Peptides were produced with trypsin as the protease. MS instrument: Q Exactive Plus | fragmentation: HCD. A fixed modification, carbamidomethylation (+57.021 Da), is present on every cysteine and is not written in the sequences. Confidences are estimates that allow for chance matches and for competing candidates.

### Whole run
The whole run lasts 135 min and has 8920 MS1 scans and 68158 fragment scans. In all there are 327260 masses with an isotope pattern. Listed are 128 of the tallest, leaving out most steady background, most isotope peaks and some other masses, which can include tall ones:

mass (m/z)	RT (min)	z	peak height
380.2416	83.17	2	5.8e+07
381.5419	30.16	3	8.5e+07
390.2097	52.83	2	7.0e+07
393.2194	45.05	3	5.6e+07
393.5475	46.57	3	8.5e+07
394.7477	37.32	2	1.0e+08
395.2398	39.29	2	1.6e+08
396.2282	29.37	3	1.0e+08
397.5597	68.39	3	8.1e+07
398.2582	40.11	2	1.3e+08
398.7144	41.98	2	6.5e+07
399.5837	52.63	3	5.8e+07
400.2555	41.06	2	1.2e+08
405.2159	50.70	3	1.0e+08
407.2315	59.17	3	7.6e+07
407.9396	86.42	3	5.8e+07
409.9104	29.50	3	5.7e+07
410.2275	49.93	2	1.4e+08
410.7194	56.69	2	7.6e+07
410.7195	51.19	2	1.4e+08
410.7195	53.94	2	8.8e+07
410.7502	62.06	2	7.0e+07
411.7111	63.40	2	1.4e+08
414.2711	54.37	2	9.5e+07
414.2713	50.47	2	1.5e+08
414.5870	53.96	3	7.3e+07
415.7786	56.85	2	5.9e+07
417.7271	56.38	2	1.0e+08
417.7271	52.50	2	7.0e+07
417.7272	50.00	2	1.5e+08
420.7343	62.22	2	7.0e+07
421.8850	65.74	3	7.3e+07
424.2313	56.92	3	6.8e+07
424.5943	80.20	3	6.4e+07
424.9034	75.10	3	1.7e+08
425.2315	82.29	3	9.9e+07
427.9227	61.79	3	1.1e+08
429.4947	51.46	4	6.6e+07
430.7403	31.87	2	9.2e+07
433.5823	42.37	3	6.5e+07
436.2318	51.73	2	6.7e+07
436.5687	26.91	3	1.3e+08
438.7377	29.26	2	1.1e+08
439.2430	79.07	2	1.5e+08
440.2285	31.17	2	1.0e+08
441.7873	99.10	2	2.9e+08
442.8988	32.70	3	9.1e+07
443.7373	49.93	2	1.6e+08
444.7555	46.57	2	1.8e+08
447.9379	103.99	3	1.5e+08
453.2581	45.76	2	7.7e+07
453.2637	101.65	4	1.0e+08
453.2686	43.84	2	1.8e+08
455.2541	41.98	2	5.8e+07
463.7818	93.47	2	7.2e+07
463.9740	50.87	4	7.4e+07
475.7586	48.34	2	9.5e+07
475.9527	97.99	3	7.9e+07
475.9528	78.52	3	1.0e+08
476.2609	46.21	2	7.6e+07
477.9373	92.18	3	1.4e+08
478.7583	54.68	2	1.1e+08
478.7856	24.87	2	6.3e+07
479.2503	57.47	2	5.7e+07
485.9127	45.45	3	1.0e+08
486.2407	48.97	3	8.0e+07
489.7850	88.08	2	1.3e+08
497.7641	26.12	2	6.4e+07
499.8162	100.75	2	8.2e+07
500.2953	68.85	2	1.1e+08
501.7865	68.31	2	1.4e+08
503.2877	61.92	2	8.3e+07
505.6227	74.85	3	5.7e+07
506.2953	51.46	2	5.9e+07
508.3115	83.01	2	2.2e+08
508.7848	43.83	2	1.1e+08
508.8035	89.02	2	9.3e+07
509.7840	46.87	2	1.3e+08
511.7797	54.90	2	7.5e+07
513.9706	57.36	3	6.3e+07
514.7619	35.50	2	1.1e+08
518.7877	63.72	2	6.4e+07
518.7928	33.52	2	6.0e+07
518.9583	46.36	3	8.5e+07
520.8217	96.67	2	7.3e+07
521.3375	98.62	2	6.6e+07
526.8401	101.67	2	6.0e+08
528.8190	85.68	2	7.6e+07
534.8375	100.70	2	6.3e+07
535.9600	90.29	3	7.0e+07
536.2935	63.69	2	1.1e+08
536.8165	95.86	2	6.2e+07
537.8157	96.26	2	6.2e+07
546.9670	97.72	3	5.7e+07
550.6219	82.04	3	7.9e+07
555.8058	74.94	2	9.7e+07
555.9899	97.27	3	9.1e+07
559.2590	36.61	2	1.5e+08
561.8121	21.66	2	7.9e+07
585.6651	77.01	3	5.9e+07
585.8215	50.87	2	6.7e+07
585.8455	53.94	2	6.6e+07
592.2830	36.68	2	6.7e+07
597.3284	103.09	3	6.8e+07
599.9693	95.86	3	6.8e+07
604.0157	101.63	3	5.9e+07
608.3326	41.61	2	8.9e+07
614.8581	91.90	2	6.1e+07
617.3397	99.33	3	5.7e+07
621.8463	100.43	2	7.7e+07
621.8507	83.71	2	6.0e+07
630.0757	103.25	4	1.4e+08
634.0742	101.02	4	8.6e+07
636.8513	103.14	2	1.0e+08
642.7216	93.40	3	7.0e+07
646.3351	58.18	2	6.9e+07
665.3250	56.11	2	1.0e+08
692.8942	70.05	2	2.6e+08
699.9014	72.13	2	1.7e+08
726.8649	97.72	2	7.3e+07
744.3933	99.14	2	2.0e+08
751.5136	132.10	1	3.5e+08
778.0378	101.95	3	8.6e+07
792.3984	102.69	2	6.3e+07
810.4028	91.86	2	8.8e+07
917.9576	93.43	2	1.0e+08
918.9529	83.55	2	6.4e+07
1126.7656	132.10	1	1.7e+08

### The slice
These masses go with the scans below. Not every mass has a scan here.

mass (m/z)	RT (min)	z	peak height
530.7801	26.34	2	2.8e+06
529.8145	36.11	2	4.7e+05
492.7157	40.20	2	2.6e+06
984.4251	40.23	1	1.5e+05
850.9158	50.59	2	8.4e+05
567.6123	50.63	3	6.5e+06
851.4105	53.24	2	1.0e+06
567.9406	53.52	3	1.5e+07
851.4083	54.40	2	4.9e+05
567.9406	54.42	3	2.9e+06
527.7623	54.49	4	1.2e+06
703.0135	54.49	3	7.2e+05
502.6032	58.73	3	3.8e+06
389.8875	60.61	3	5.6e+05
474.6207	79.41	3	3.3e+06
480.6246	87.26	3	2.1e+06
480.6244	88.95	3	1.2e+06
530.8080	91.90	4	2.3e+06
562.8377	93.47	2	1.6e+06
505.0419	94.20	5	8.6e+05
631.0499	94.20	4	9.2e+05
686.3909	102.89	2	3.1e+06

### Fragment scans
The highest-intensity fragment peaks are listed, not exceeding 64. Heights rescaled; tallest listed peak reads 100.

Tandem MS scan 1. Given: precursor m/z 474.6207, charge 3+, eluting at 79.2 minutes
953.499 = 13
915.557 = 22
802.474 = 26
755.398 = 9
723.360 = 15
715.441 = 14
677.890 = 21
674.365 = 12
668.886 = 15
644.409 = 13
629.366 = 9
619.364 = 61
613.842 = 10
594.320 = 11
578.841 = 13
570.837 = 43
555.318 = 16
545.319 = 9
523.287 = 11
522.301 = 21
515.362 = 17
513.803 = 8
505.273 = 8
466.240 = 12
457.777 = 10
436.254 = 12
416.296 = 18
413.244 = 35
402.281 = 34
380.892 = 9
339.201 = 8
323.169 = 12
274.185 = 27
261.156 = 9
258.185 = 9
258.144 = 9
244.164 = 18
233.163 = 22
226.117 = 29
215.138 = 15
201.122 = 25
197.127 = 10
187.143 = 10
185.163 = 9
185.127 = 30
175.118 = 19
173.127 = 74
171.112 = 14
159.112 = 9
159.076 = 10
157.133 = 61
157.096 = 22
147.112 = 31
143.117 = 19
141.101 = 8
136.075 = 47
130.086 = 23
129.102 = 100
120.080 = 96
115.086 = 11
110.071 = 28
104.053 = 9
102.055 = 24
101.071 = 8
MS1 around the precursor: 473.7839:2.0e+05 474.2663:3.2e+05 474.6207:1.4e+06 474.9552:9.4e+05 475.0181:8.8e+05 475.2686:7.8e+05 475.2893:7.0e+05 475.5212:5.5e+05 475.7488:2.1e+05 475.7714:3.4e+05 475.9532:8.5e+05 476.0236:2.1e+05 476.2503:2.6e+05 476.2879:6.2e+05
Sequence: LAPPQISAEVLRK
Match confidence: very high
Assigned peaks: Imm-Q 101.071, Imm-E 102.055, y1-H2O 129.102, y1-NH3 130.086, y1 147.112, a2 157.133, b2 185.127, y4²⁺ 258.185, int(PPQ) 323.169, int(PQI) 339.201, y10³⁺ 380.892, y11³⁺ 413.244, y3 416.296, int(PPQI) 436.254, y9-NH3²⁺ 513.803, y4 515.362, int(PPQIS) 523.287, y10²⁺ 570.837, int(PPQISA) 594.320, y11²⁺ 619.364, b12-H2O²⁺ 629.366, y5 644.409, y6 715.441, y7 802.474, y8 915.557

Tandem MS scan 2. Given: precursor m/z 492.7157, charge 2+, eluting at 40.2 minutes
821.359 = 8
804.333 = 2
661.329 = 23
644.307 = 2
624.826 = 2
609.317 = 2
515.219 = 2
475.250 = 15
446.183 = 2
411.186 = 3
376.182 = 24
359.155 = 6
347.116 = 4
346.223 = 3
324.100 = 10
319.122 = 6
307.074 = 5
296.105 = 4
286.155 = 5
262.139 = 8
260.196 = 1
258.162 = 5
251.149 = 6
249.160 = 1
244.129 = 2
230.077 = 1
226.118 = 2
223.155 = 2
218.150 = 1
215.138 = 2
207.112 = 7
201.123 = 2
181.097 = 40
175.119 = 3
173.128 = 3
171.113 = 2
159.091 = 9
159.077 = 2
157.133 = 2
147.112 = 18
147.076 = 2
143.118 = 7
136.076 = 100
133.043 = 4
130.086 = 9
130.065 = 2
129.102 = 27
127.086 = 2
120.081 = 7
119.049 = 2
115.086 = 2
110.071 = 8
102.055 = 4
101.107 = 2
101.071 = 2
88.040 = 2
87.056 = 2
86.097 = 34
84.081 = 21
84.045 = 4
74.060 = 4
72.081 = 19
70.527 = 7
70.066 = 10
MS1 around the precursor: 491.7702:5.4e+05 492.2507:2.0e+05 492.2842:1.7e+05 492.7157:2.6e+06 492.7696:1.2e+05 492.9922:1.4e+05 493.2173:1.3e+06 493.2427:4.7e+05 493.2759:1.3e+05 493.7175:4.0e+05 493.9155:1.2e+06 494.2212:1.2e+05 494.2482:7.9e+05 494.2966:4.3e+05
Sequence: YCWVNDK
Match confidence: very high
Assigned peaks: Imm-V 72.081, Imm-K-NH3 84.081, Imm-N 87.056, Imm-D 88.040, Imm-K 101.107, y1-H2O 129.102, y1-NH3 130.086, Imm-C(cam) 133.043, Imm-Y 136.076, y1 147.112, Imm-W 159.091, int(ND) 230.077, y2-H2O 244.129, int(WV-CO) 258.162, y2 262.139, int(WV) 286.155, a2 296.105, int(CW-CO) 319.122, b2 324.100, int(CW) 347.116, y3-NH3 359.155, y3 376.182, y6²⁺ 411.186, int(CWV) 446.183, y4 475.250, y5-NH3 644.307, y5 661.329, y6-NH3 804.333, y6 821.359

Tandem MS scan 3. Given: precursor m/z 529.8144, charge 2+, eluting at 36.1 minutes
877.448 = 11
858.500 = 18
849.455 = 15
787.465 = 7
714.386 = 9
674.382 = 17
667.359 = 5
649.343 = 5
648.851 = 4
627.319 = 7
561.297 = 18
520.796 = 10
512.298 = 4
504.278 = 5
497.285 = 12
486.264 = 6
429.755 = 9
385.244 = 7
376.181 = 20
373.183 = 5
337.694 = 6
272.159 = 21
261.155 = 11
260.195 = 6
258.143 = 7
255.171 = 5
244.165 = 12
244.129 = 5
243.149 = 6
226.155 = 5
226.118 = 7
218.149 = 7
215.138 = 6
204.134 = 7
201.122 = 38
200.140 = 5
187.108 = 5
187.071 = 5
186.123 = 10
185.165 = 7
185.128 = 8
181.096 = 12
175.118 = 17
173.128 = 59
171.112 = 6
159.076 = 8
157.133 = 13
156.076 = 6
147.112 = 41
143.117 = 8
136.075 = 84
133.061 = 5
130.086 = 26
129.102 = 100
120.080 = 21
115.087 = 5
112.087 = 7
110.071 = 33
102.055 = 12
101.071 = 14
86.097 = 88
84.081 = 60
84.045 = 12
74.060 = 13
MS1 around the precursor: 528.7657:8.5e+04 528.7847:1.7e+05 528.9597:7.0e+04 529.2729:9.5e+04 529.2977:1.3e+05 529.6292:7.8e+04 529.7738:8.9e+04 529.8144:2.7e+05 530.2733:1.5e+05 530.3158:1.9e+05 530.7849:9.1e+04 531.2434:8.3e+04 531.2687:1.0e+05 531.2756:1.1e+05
Sequence: TVALLGKDGGK
Match confidence: very high
Assigned peaks: a1 74.060, Imm-K-NH3 84.081, Imm-L/I 86.097, y1-H2O 129.102, y1-NH3 130.086, int(VA-CO) 143.117, y1 147.112, int(AL-CO) 157.133, int(VA) 171.112, a2 173.128, int(AL) 185.128, y2-H2O 186.123, y2-NH3 187.108, b2 201.122, y2 204.134, y3-NH3 244.129, a3 244.165, y3 261.155, b3 272.159, y7²⁺ 337.694, y4 376.181, b4 385.244, y9²⁺ 429.755, y5-H2O 486.264, y5 504.278, y6 561.297, y7 674.382, y8 787.465, y9 858.500

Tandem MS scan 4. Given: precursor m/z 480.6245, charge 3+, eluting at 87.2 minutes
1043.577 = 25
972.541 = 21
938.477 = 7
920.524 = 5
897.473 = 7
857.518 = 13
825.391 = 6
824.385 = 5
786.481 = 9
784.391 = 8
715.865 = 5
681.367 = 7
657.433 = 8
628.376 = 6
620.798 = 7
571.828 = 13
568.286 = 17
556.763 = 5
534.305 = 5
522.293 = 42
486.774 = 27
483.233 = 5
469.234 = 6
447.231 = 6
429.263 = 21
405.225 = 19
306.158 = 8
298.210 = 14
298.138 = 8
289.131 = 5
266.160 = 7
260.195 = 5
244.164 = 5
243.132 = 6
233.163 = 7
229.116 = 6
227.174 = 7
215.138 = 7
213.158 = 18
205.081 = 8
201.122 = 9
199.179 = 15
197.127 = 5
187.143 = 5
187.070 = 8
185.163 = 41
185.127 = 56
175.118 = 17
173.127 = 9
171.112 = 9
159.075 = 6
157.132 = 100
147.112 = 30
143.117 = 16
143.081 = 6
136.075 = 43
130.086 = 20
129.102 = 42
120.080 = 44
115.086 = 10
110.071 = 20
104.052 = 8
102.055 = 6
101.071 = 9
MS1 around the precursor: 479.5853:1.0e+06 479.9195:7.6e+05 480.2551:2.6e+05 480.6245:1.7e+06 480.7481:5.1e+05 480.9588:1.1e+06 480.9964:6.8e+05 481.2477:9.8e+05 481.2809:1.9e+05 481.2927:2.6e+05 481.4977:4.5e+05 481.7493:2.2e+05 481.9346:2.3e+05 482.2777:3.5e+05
Sequence: ALLVADAELRGALK
Match confidence: very high
Assigned peaks: Imm-E 102.055, y1-H2O 129.102, y1-NH3 130.086, int(VA-CO) 143.117, y1 147.112, a2 157.132, int(AD-CO) 159.075, int(VA) 171.112, b2 185.127, int(LV-CO) 185.163, int(AD) 187.070, int(LL-CO) 199.179, int(LV) 213.158, int(EL-CO) 215.138, int(LL) 227.174, int(EL) 243.132, y2 260.195, b3 298.210, y8²⁺ 429.263, y9²⁺ 486.774, y10²⁺ 522.293, y11²⁺ 571.828, y6 657.433, y7 786.481, y8 857.518, y9 972.541, y10 1043.577

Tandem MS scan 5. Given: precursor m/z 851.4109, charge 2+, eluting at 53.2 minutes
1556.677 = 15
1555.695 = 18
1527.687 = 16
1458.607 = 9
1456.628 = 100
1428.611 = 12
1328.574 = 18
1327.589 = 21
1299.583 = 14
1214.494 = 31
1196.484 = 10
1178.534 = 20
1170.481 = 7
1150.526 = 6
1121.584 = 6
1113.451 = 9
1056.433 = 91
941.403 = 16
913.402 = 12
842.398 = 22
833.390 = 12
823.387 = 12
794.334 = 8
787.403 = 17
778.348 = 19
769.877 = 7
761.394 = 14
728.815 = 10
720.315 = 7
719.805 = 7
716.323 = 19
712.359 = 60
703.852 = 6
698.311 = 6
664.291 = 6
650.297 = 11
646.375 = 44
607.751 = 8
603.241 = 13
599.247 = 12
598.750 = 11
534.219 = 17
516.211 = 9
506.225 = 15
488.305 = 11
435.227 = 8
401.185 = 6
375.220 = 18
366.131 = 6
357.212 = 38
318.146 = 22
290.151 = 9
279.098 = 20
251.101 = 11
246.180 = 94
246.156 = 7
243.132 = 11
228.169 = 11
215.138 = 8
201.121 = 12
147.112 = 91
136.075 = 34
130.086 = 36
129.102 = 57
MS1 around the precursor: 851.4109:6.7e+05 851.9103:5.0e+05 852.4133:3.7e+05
Sequence: YDSSQGRFN(deam)GTIEVK
Match confidence: very high
Assigned peaks: y1-H2O 129.102, y1-NH3 130.086, Imm-Y 136.075, y1 147.112, int(TI) 215.138, y2-H2O 228.169, int(IE) 243.132, y2 246.180, a2 251.101, b2 279.098, y3-H2O 357.212, b3 366.131, y3 375.220, y4 488.305, b11-H2O²⁺ 598.750, b11-NH3²⁺ 599.247, b11²⁺ 607.751, y6 646.375, b12²⁺ 664.291, y13-NH3²⁺ 703.852, y13²⁺ 712.359, b13-H2O²⁺ 719.805, b13-NH3²⁺ 720.315, b13²⁺ 728.815, y7 761.394, y14²⁺ 769.877, b14²⁺ 778.348, b7 794.334, p-H2O²⁺ 842.398, b8 941.403, b9 1056.433, b10 1113.451, y10 1121.584, b11-H2O 1196.484, b11 1214.494, a12 1299.583, b12 1327.589, b13 1456.628, b14 1555.695

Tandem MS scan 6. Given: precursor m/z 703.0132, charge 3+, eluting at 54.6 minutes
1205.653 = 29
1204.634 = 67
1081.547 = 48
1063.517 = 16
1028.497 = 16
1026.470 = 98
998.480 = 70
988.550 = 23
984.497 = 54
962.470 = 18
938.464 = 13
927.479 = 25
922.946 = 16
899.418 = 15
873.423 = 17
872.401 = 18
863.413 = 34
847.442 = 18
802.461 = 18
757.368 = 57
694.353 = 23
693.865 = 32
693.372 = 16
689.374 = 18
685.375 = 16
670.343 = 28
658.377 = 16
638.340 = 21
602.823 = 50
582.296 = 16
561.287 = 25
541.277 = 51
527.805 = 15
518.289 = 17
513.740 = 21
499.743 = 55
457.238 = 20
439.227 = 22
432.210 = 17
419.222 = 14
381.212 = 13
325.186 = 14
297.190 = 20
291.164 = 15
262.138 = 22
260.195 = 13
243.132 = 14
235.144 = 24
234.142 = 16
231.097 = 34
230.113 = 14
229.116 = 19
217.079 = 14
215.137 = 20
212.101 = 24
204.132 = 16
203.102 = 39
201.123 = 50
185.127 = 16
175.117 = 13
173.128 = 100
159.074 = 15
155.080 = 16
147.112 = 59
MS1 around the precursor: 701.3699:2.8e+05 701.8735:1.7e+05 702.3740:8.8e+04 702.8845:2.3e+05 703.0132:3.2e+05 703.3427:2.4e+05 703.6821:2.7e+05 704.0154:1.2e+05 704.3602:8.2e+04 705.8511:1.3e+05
Sequence: VYYRHSGYPGGISSTTFSK
Match confidence: very high
Assigned peaks: y1 147.112, int(PGG) 212.101, y2 234.142, a2 235.144, int(PGGI) 325.186, y3 381.212, b7²⁺ 432.210, b8²⁺ 513.740, y11²⁺ 541.277, b4 582.296, y6 670.343, y7 757.368, b7 863.413, y17²⁺ 922.946, y9 927.479, y10 984.497, a8 998.480, b8 1026.470, y11 1081.547

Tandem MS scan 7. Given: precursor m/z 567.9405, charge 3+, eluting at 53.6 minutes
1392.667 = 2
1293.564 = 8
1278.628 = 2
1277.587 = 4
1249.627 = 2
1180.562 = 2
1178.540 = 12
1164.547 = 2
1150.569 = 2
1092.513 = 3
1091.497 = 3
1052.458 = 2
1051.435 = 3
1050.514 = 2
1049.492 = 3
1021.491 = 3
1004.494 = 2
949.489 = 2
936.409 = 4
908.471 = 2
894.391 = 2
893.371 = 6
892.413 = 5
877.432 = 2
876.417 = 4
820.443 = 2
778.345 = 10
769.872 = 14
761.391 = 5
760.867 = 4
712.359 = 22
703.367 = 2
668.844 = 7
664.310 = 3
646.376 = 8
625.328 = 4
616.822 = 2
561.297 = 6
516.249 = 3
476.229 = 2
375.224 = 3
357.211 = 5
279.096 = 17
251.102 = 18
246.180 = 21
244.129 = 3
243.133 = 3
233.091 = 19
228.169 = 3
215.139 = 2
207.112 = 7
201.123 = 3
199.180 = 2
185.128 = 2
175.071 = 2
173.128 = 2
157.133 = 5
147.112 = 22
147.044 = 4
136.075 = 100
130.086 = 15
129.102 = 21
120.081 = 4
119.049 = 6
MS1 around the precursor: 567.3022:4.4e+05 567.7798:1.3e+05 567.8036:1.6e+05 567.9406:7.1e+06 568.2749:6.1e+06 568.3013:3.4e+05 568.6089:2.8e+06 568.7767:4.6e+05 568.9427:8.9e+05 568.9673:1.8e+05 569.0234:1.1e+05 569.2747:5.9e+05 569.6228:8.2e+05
Same neutral mass as scan 5, in a different charge state and at about the same time. The peaks in common include that scan's b2, b14²⁺, y1, y2, y3, y6, y13²⁺ and y14²⁺.
Sequence: YDSSQGRFN(deam)GTIEVK
Match confidence: very high
Assigned peaks: Imm-F 120.081, y1-H2O 129.102, y1-NH3 130.086, Imm-Y 136.075, y1 147.112, int(SS) 175.071, int(TI) 215.139, y2-H2O 228.169, int(IE) 243.133, y2 246.180, a2 251.102, b2 279.096, y3-H2O 357.211, y3 375.224, y10²⁺ 561.297, y11-NH3²⁺ 616.822, y11²⁺ 625.328, y6 646.376, y12²⁺ 668.844, y13²⁺ 712.359, y14-H2O²⁺ 760.867, y14²⁺ 769.872, b14²⁺ 778.345, y8 908.471

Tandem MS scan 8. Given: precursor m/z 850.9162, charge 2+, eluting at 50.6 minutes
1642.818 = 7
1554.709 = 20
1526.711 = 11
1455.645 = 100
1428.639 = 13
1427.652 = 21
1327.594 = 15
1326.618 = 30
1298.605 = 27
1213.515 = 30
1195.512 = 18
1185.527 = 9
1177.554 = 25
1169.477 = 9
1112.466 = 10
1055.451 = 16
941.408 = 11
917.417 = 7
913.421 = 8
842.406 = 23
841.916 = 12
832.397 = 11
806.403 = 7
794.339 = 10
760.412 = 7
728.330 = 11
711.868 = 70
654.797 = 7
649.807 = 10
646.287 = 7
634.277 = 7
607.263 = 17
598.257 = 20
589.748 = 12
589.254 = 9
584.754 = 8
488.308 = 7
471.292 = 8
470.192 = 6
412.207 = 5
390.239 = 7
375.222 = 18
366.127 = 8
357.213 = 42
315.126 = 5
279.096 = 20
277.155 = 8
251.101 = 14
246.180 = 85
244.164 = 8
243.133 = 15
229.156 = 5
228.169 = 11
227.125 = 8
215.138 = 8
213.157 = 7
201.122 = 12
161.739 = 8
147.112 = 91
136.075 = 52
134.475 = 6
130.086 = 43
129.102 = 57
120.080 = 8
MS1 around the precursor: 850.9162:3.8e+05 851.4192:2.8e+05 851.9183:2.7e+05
Against scan 7, this peptide measures about 0.98 Da lighter. Shared peaks include scan 7's b2, y1, y2 and y3. Moved by the same mass, divided by the ion's charge: scan 7's y13²⁺ to 711.868.
Sequence: YDSSQGRFNGTIEVK
Match confidence: very high
Assigned peaks: Imm-F 120.080, y1-H2O 129.102, y1-NH3 130.086, Imm-Y 136.075, y1 147.112, int(TI) 215.138, y2-H2O 228.169, y2-NH3 229.156, int(IE) 243.133, y2 246.180, a2 251.101, b2 279.096, y3-H2O 357.213, b3 366.127, y3 375.222, y4 488.308, b11-H2O²⁺ 598.257, b11²⁺ 607.263, b12-H2O²⁺ 654.797, y13²⁺ 711.868, b13²⁺ 728.330, y7 760.412, b7 794.339, p-H2O²⁺ 841.916, p-NH3²⁺ 842.406, b8 941.408, b9 1055.451, b10 1112.466, a11 1185.527, b11-H2O 1195.512, b11 1213.515, a12 1298.605, b12 1326.618, a13 1427.652, b13 1455.645, a14 1526.711, b14 1554.709

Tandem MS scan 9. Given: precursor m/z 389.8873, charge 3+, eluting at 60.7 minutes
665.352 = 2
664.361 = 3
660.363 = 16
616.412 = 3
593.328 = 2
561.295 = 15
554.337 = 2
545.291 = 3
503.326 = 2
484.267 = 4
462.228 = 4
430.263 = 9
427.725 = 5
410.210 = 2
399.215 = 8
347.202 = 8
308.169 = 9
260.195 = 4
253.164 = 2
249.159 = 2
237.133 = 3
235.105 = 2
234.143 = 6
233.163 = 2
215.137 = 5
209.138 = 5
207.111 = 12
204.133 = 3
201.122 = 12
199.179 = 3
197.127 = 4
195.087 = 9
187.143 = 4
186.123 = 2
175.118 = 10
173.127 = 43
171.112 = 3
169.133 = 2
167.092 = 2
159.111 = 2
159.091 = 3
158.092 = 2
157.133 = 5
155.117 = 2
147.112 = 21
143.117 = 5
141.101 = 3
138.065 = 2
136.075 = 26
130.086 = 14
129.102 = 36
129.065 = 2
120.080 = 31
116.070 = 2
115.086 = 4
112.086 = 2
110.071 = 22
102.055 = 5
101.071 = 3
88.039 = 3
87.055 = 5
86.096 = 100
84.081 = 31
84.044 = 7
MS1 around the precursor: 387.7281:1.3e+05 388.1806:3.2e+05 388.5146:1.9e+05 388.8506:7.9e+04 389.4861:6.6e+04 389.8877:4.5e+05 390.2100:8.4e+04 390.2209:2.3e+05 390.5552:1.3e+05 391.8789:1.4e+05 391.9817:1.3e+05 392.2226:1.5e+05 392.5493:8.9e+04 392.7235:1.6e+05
Sequence: SLLGHVVDTAR
Match confidence: very high
Assigned peaks: Imm-L/I 86.096, Imm-D 88.039, Imm-H 110.071, Imm-R-NH3 112.086, int(LG-CO) 143.117, y1-NH3 158.092, int(GH-CO) 167.092, int(LG) 171.112, a2 173.127, y1 175.118, int(GH) 195.087, b2 201.122, int(HV-CO) 209.138, int(HV) 237.133, int(LGH) 308.169, y3 347.202, y7²⁺ 399.215, y8²⁺ 427.725, y4 462.228, y9²⁺ 484.267, y5 561.295, y6 660.363

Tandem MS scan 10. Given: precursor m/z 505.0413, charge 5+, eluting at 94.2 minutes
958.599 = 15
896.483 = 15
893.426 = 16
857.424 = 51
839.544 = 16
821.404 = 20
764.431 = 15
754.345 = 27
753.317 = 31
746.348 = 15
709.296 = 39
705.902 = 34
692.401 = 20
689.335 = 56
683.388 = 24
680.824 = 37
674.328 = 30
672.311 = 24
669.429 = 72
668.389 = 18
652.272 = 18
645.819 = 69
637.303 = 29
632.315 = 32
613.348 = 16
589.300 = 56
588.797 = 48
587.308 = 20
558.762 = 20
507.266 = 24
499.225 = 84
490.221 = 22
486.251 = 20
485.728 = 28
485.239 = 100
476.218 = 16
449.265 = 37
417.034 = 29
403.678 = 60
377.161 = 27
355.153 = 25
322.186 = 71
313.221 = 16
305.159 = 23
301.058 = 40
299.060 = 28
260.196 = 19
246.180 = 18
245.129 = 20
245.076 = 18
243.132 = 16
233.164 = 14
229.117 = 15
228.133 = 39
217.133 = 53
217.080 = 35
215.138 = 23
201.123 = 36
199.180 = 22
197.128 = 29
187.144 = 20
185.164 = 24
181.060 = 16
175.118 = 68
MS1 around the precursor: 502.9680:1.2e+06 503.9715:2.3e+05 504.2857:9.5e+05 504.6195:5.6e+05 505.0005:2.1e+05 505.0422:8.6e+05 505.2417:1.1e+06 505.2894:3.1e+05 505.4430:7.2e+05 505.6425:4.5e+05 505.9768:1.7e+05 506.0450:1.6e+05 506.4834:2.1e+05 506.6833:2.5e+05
Sequence: DEGGRHTPFFSNYRPQFYFR
Match confidence: very high
Assigned peaks: y1 175.118, a2 217.080, b2 245.076, y2-NH3 305.159, y2 322.186, b7²⁺ 377.161, b9-H2O²⁺ 490.221, b9²⁺ 499.225, y7²⁺ 507.266, y8²⁺ 588.797, y8²⁺ M+1 589.300, y4 632.315, y9-NH3²⁺ 637.303, y9²⁺ 645.819, b6 652.272, y10-NH3²⁺ 680.824, y10²⁺ 689.335, b7 753.317, y6 857.424

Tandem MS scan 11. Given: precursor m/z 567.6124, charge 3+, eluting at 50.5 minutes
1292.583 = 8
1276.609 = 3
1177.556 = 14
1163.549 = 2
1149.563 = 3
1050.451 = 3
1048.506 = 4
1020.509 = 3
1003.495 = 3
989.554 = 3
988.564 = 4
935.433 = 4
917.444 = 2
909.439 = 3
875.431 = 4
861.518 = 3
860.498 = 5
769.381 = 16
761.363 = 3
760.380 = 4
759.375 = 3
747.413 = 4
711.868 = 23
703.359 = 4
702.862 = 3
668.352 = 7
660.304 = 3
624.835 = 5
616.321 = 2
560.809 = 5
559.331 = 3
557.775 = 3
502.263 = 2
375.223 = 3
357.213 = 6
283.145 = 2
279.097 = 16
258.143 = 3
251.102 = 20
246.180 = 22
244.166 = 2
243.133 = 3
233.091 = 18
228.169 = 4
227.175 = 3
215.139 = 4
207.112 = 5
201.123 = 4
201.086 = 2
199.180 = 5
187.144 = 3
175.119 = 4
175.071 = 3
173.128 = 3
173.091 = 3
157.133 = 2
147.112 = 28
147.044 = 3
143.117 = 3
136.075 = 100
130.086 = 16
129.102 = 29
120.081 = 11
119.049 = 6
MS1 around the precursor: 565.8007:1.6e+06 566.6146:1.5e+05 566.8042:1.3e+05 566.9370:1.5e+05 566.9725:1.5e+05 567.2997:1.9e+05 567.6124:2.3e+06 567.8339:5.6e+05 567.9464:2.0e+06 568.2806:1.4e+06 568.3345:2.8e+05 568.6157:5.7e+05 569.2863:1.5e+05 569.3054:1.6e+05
Same neutral mass as scan 8, in a different charge state and at about the same time. The peaks in common include that scan's b2, y1, y2, y3 and y13²⁺.
Sequence: YDSSQGRFNGTIEVK
Match confidence: very high
Assigned peaks: Imm-F 120.081, y1-H2O 129.102, y1-NH3 130.086, Imm-Y 136.075, y1 147.112, int(SS) 175.071, int(TI-CO) 187.144, int(TI) 215.139, y2-H2O 228.169, int(IE) 243.133, y2 246.180, a2 251.102, b2 279.097, y3-H2O 357.213, y3 375.223, y10²⁺ 560.809, y11-NH3²⁺ 616.321, y11²⁺ 624.835, y12²⁺ 668.352, y13-H2O²⁺ 702.862, y13-NH3²⁺ 703.359, y13²⁺ 711.868, y14-H2O²⁺ 760.380, y14²⁺ 769.381

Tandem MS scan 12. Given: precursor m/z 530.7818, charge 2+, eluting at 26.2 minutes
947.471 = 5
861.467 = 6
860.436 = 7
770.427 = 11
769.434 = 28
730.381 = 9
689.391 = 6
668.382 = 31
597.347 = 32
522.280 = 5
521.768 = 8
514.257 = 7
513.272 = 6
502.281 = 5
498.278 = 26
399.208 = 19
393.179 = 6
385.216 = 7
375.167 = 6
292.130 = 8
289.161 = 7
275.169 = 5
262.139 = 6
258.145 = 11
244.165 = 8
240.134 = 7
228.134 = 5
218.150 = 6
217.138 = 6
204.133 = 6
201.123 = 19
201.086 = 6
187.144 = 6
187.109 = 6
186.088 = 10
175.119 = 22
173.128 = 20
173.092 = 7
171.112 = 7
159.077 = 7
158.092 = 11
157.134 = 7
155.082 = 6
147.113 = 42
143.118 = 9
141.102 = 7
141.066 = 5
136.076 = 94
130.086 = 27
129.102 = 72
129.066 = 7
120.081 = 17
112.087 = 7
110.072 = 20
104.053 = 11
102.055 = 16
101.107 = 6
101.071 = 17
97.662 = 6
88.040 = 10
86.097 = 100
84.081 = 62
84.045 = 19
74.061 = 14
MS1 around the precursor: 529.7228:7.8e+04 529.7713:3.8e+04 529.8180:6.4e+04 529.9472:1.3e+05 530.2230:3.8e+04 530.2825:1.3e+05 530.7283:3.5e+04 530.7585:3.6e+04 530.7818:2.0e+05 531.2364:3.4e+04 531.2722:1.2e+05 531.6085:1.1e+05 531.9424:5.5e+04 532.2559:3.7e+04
Sequence: AGYTAVVSHR
Match confidence: very high
Assigned peaks: Imm-T 74.061, a2 101.071, Imm-H 110.072, Imm-R-NH3 112.087, b2 129.066, Imm-Y 136.076, y1-NH3 158.092, y1 175.119, b3 292.130, b4-H2O 375.167, y7²⁺ 385.216, b4 393.179, y3 399.208, y4 498.278, p-H2O²⁺ 521.768, y5 597.347, y6 668.382, y7 769.434

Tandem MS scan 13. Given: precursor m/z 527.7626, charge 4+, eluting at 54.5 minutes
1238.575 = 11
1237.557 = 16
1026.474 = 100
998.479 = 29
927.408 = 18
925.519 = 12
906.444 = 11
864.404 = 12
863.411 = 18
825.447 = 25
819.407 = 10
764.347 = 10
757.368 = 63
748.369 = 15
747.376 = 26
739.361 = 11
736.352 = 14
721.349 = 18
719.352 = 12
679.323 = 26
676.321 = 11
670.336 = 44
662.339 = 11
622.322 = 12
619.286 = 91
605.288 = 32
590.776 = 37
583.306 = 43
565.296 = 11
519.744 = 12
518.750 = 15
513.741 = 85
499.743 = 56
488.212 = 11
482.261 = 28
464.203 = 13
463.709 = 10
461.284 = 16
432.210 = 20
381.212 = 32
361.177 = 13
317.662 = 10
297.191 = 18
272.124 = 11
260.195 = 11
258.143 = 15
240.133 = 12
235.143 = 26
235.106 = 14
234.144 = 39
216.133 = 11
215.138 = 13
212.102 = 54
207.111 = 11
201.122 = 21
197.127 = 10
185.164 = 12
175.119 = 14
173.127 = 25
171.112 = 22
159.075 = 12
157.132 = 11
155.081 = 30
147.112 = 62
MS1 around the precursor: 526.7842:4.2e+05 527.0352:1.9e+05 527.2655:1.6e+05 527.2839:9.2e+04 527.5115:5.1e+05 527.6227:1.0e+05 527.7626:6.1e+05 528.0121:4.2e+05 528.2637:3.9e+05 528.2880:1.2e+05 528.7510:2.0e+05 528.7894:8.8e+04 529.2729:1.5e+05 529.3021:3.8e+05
Sequence: VYYRHSGYPGGISSTTFSK with an M+1 precursor
Match confidence: very high
Assigned peaks: y1 147.112, int(PG) 155.081, int(GI) 171.112, int(IS-CO) 173.127, int(IS) 201.122, int(FS-CO) 207.111, int(PGG) 212.102, y2-H2O 216.133, y2 234.144, int(FS) 235.106, a2 235.143, int(GIS-H2O) 240.133, int(GIS) 258.143, y3 381.212, b7²⁺ 432.210, y4 482.261, b8²⁺ 513.741, y5-H2O 565.296, y5 583.306, b10²⁺ 590.776, b11²⁺ 619.286, y6 670.336, b5 719.352, y7-H2O 739.361, y7 757.368, b7 863.411, a8 998.479, b8 1026.474

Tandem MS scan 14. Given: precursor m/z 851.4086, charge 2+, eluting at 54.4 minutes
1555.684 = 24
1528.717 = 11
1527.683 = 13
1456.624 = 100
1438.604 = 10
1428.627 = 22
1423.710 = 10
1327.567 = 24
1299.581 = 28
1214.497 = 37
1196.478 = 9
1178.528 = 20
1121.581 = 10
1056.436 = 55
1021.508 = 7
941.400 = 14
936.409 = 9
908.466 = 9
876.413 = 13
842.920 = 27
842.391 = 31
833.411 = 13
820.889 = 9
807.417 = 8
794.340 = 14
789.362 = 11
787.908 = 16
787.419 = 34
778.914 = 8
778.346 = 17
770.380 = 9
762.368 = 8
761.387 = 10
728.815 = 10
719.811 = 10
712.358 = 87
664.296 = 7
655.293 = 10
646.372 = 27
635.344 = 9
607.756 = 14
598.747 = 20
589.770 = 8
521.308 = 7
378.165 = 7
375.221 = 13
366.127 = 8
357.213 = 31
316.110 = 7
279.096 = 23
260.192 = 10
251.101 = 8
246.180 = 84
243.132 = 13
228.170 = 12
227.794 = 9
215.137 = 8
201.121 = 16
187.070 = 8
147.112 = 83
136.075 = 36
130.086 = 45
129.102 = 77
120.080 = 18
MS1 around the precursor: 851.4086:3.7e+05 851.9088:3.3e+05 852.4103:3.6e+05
Same neutral mass as scan 7, in a different charge state. The peaks in common include that scan's b2, b14²⁺, y1, y2, y3, y6, y8 and y13²⁺.
Sequence: YDSSQGRFN(deam)GTIEVK
Match confidence: very high
Assigned peaks: Imm-F 120.080, y1-H2O 129.102, y1-NH3 130.086, Imm-Y 136.075, y1 147.112, int(TI) 215.137, y2-H2O 228.170, int(IE) 243.132, y2 246.180, a2 251.101, b2 279.096, y3-H2O 357.213, b3 366.127, y3 375.221, b11-H2O²⁺ 598.747, b11²⁺ 607.756, y6 646.372, b12-H2O²⁺ 655.293, b12²⁺ 664.296, y13²⁺ 712.358, b13-H2O²⁺ 719.811, b13²⁺ 728.815, y7 761.387, b14²⁺ 778.346, b7 794.340, p-H2O²⁺ 842.391, y8 908.466, b8 941.400, b9 1056.436, y10 1121.581, b11-H2O 1196.478, b11 1214.497, a12 1299.581, b12 1327.567, y13 1423.710, a13 1428.627, b13-H2O 1438.604, b13 1456.624, b14 1555.684

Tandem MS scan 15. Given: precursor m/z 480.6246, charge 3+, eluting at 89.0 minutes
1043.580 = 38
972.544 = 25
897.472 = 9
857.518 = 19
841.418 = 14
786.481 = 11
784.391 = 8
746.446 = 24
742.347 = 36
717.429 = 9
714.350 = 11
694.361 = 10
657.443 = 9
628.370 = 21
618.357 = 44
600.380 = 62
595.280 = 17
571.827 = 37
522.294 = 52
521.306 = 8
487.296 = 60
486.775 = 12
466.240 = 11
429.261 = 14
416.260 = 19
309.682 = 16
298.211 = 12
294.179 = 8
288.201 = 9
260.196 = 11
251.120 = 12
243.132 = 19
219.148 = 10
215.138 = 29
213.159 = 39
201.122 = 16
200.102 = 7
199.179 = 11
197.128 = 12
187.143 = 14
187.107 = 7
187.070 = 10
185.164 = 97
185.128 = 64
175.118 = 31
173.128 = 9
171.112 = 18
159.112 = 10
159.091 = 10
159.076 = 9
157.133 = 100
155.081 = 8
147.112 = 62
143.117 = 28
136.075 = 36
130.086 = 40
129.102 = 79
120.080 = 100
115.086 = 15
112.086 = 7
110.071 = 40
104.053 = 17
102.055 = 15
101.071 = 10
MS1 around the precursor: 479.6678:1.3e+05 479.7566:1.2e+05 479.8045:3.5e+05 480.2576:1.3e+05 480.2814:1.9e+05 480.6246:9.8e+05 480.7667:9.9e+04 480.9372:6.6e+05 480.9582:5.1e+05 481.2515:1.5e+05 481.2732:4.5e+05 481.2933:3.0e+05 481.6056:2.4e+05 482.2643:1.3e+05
Same precursor as scan 4, but 2 min later. Recurring here: that scan's y7, y8, y8²⁺, y9, y9²⁺, y10, y10²⁺ and y11²⁺.
Sequence: ALLVADAELRGALK
Match confidence: very high
Assigned peaks: Imm-E 102.055, Imm-R-NH3 112.086, y1-H2O 129.102, y1-NH3 130.086, y1 147.112, a2 157.133, b2 185.128, y2 260.196, b3 298.211, y8²⁺ 429.261, y9²⁺ 486.775, y10²⁺ 522.294, y11²⁺ 571.827, y12²⁺ 628.370, y6 657.443, y7 786.481, y8 857.518, y9 972.544, y10 1043.580

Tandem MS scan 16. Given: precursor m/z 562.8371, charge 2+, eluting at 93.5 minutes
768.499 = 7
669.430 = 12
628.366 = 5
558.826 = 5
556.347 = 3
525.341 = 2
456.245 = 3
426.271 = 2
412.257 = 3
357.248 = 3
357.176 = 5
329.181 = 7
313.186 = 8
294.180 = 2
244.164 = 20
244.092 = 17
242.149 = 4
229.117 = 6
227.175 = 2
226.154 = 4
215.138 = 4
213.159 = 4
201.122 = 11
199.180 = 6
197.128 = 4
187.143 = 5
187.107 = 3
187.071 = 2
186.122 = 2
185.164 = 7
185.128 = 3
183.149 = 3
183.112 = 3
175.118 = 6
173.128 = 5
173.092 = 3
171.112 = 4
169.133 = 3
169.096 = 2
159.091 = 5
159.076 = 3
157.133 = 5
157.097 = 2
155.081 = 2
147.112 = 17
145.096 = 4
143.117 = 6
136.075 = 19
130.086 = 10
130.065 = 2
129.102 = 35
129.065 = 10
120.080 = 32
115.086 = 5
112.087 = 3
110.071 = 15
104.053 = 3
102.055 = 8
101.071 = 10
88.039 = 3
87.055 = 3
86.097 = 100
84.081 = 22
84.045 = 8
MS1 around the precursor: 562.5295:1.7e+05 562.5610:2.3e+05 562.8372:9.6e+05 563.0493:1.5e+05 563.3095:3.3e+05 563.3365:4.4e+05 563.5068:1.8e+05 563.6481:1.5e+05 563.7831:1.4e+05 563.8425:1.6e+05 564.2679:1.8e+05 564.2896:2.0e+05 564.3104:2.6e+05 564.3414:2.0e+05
Sequence: GADLVLQALPK
Match confidence: very high
Assigned peaks: Imm-Q-NH3 84.045, Imm-K-NH3 84.081, Imm-L/I 86.097, Imm-D 88.039, a2 101.071, b2 129.065, y1-H2O 129.102, y1-NH3 130.086, y1 147.112, int(AL-CO) 157.133, int(AD-CO) 159.076, int(AL) 185.128, int(LV-CO) 185.164, int(AD) 187.071, int(DL-CO) 201.122, int(LV) 213.159, y2-H2O 226.154, int(DL) 229.117, int(LQ) 242.149, b3 244.092, y2 244.164, int(LQA) 313.186, a4 329.181, b4 357.176, y3 357.248, int(VLQA) 412.257, int(LQAL) 426.271, b5 456.245, y5 556.347, y6 669.430, y7 768.499

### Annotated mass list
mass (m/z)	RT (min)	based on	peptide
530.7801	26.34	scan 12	AGYTAVVSHR
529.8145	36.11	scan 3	TVALLGKDGGK
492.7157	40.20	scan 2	YCWVNDK
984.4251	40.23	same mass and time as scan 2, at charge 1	YCWVNDK
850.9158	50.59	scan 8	YDSSQGRFNGTIEVK
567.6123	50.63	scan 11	YDSSQGRFNGTIEVK
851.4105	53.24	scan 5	YDSSQGRFN(deam)GTIEVK
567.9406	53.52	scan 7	YDSSQGRFN(deam)GTIEVK
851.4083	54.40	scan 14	YDSSQGRFN(deam)GTIEVK
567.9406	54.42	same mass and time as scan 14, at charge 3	YDSSQGRFN(deam)GTIEVK
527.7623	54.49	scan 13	VYYRHSGYPGGISSTTFSK with an M+1 precursor
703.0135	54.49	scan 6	VYYRHSGYPGGISSTTFSK
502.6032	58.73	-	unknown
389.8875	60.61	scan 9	SLLGHVVDTAR
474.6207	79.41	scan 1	LAPPQISAEVLRK
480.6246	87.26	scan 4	ALLVADAELRGALK
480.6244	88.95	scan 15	ALLVADAELRGALK
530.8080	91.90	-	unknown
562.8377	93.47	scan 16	GADLVLQALPK
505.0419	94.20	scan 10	DEGGRHTPFFSNYRPQFYFR
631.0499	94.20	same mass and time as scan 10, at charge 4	DEGGRHTPFFSNYRPQFYFR
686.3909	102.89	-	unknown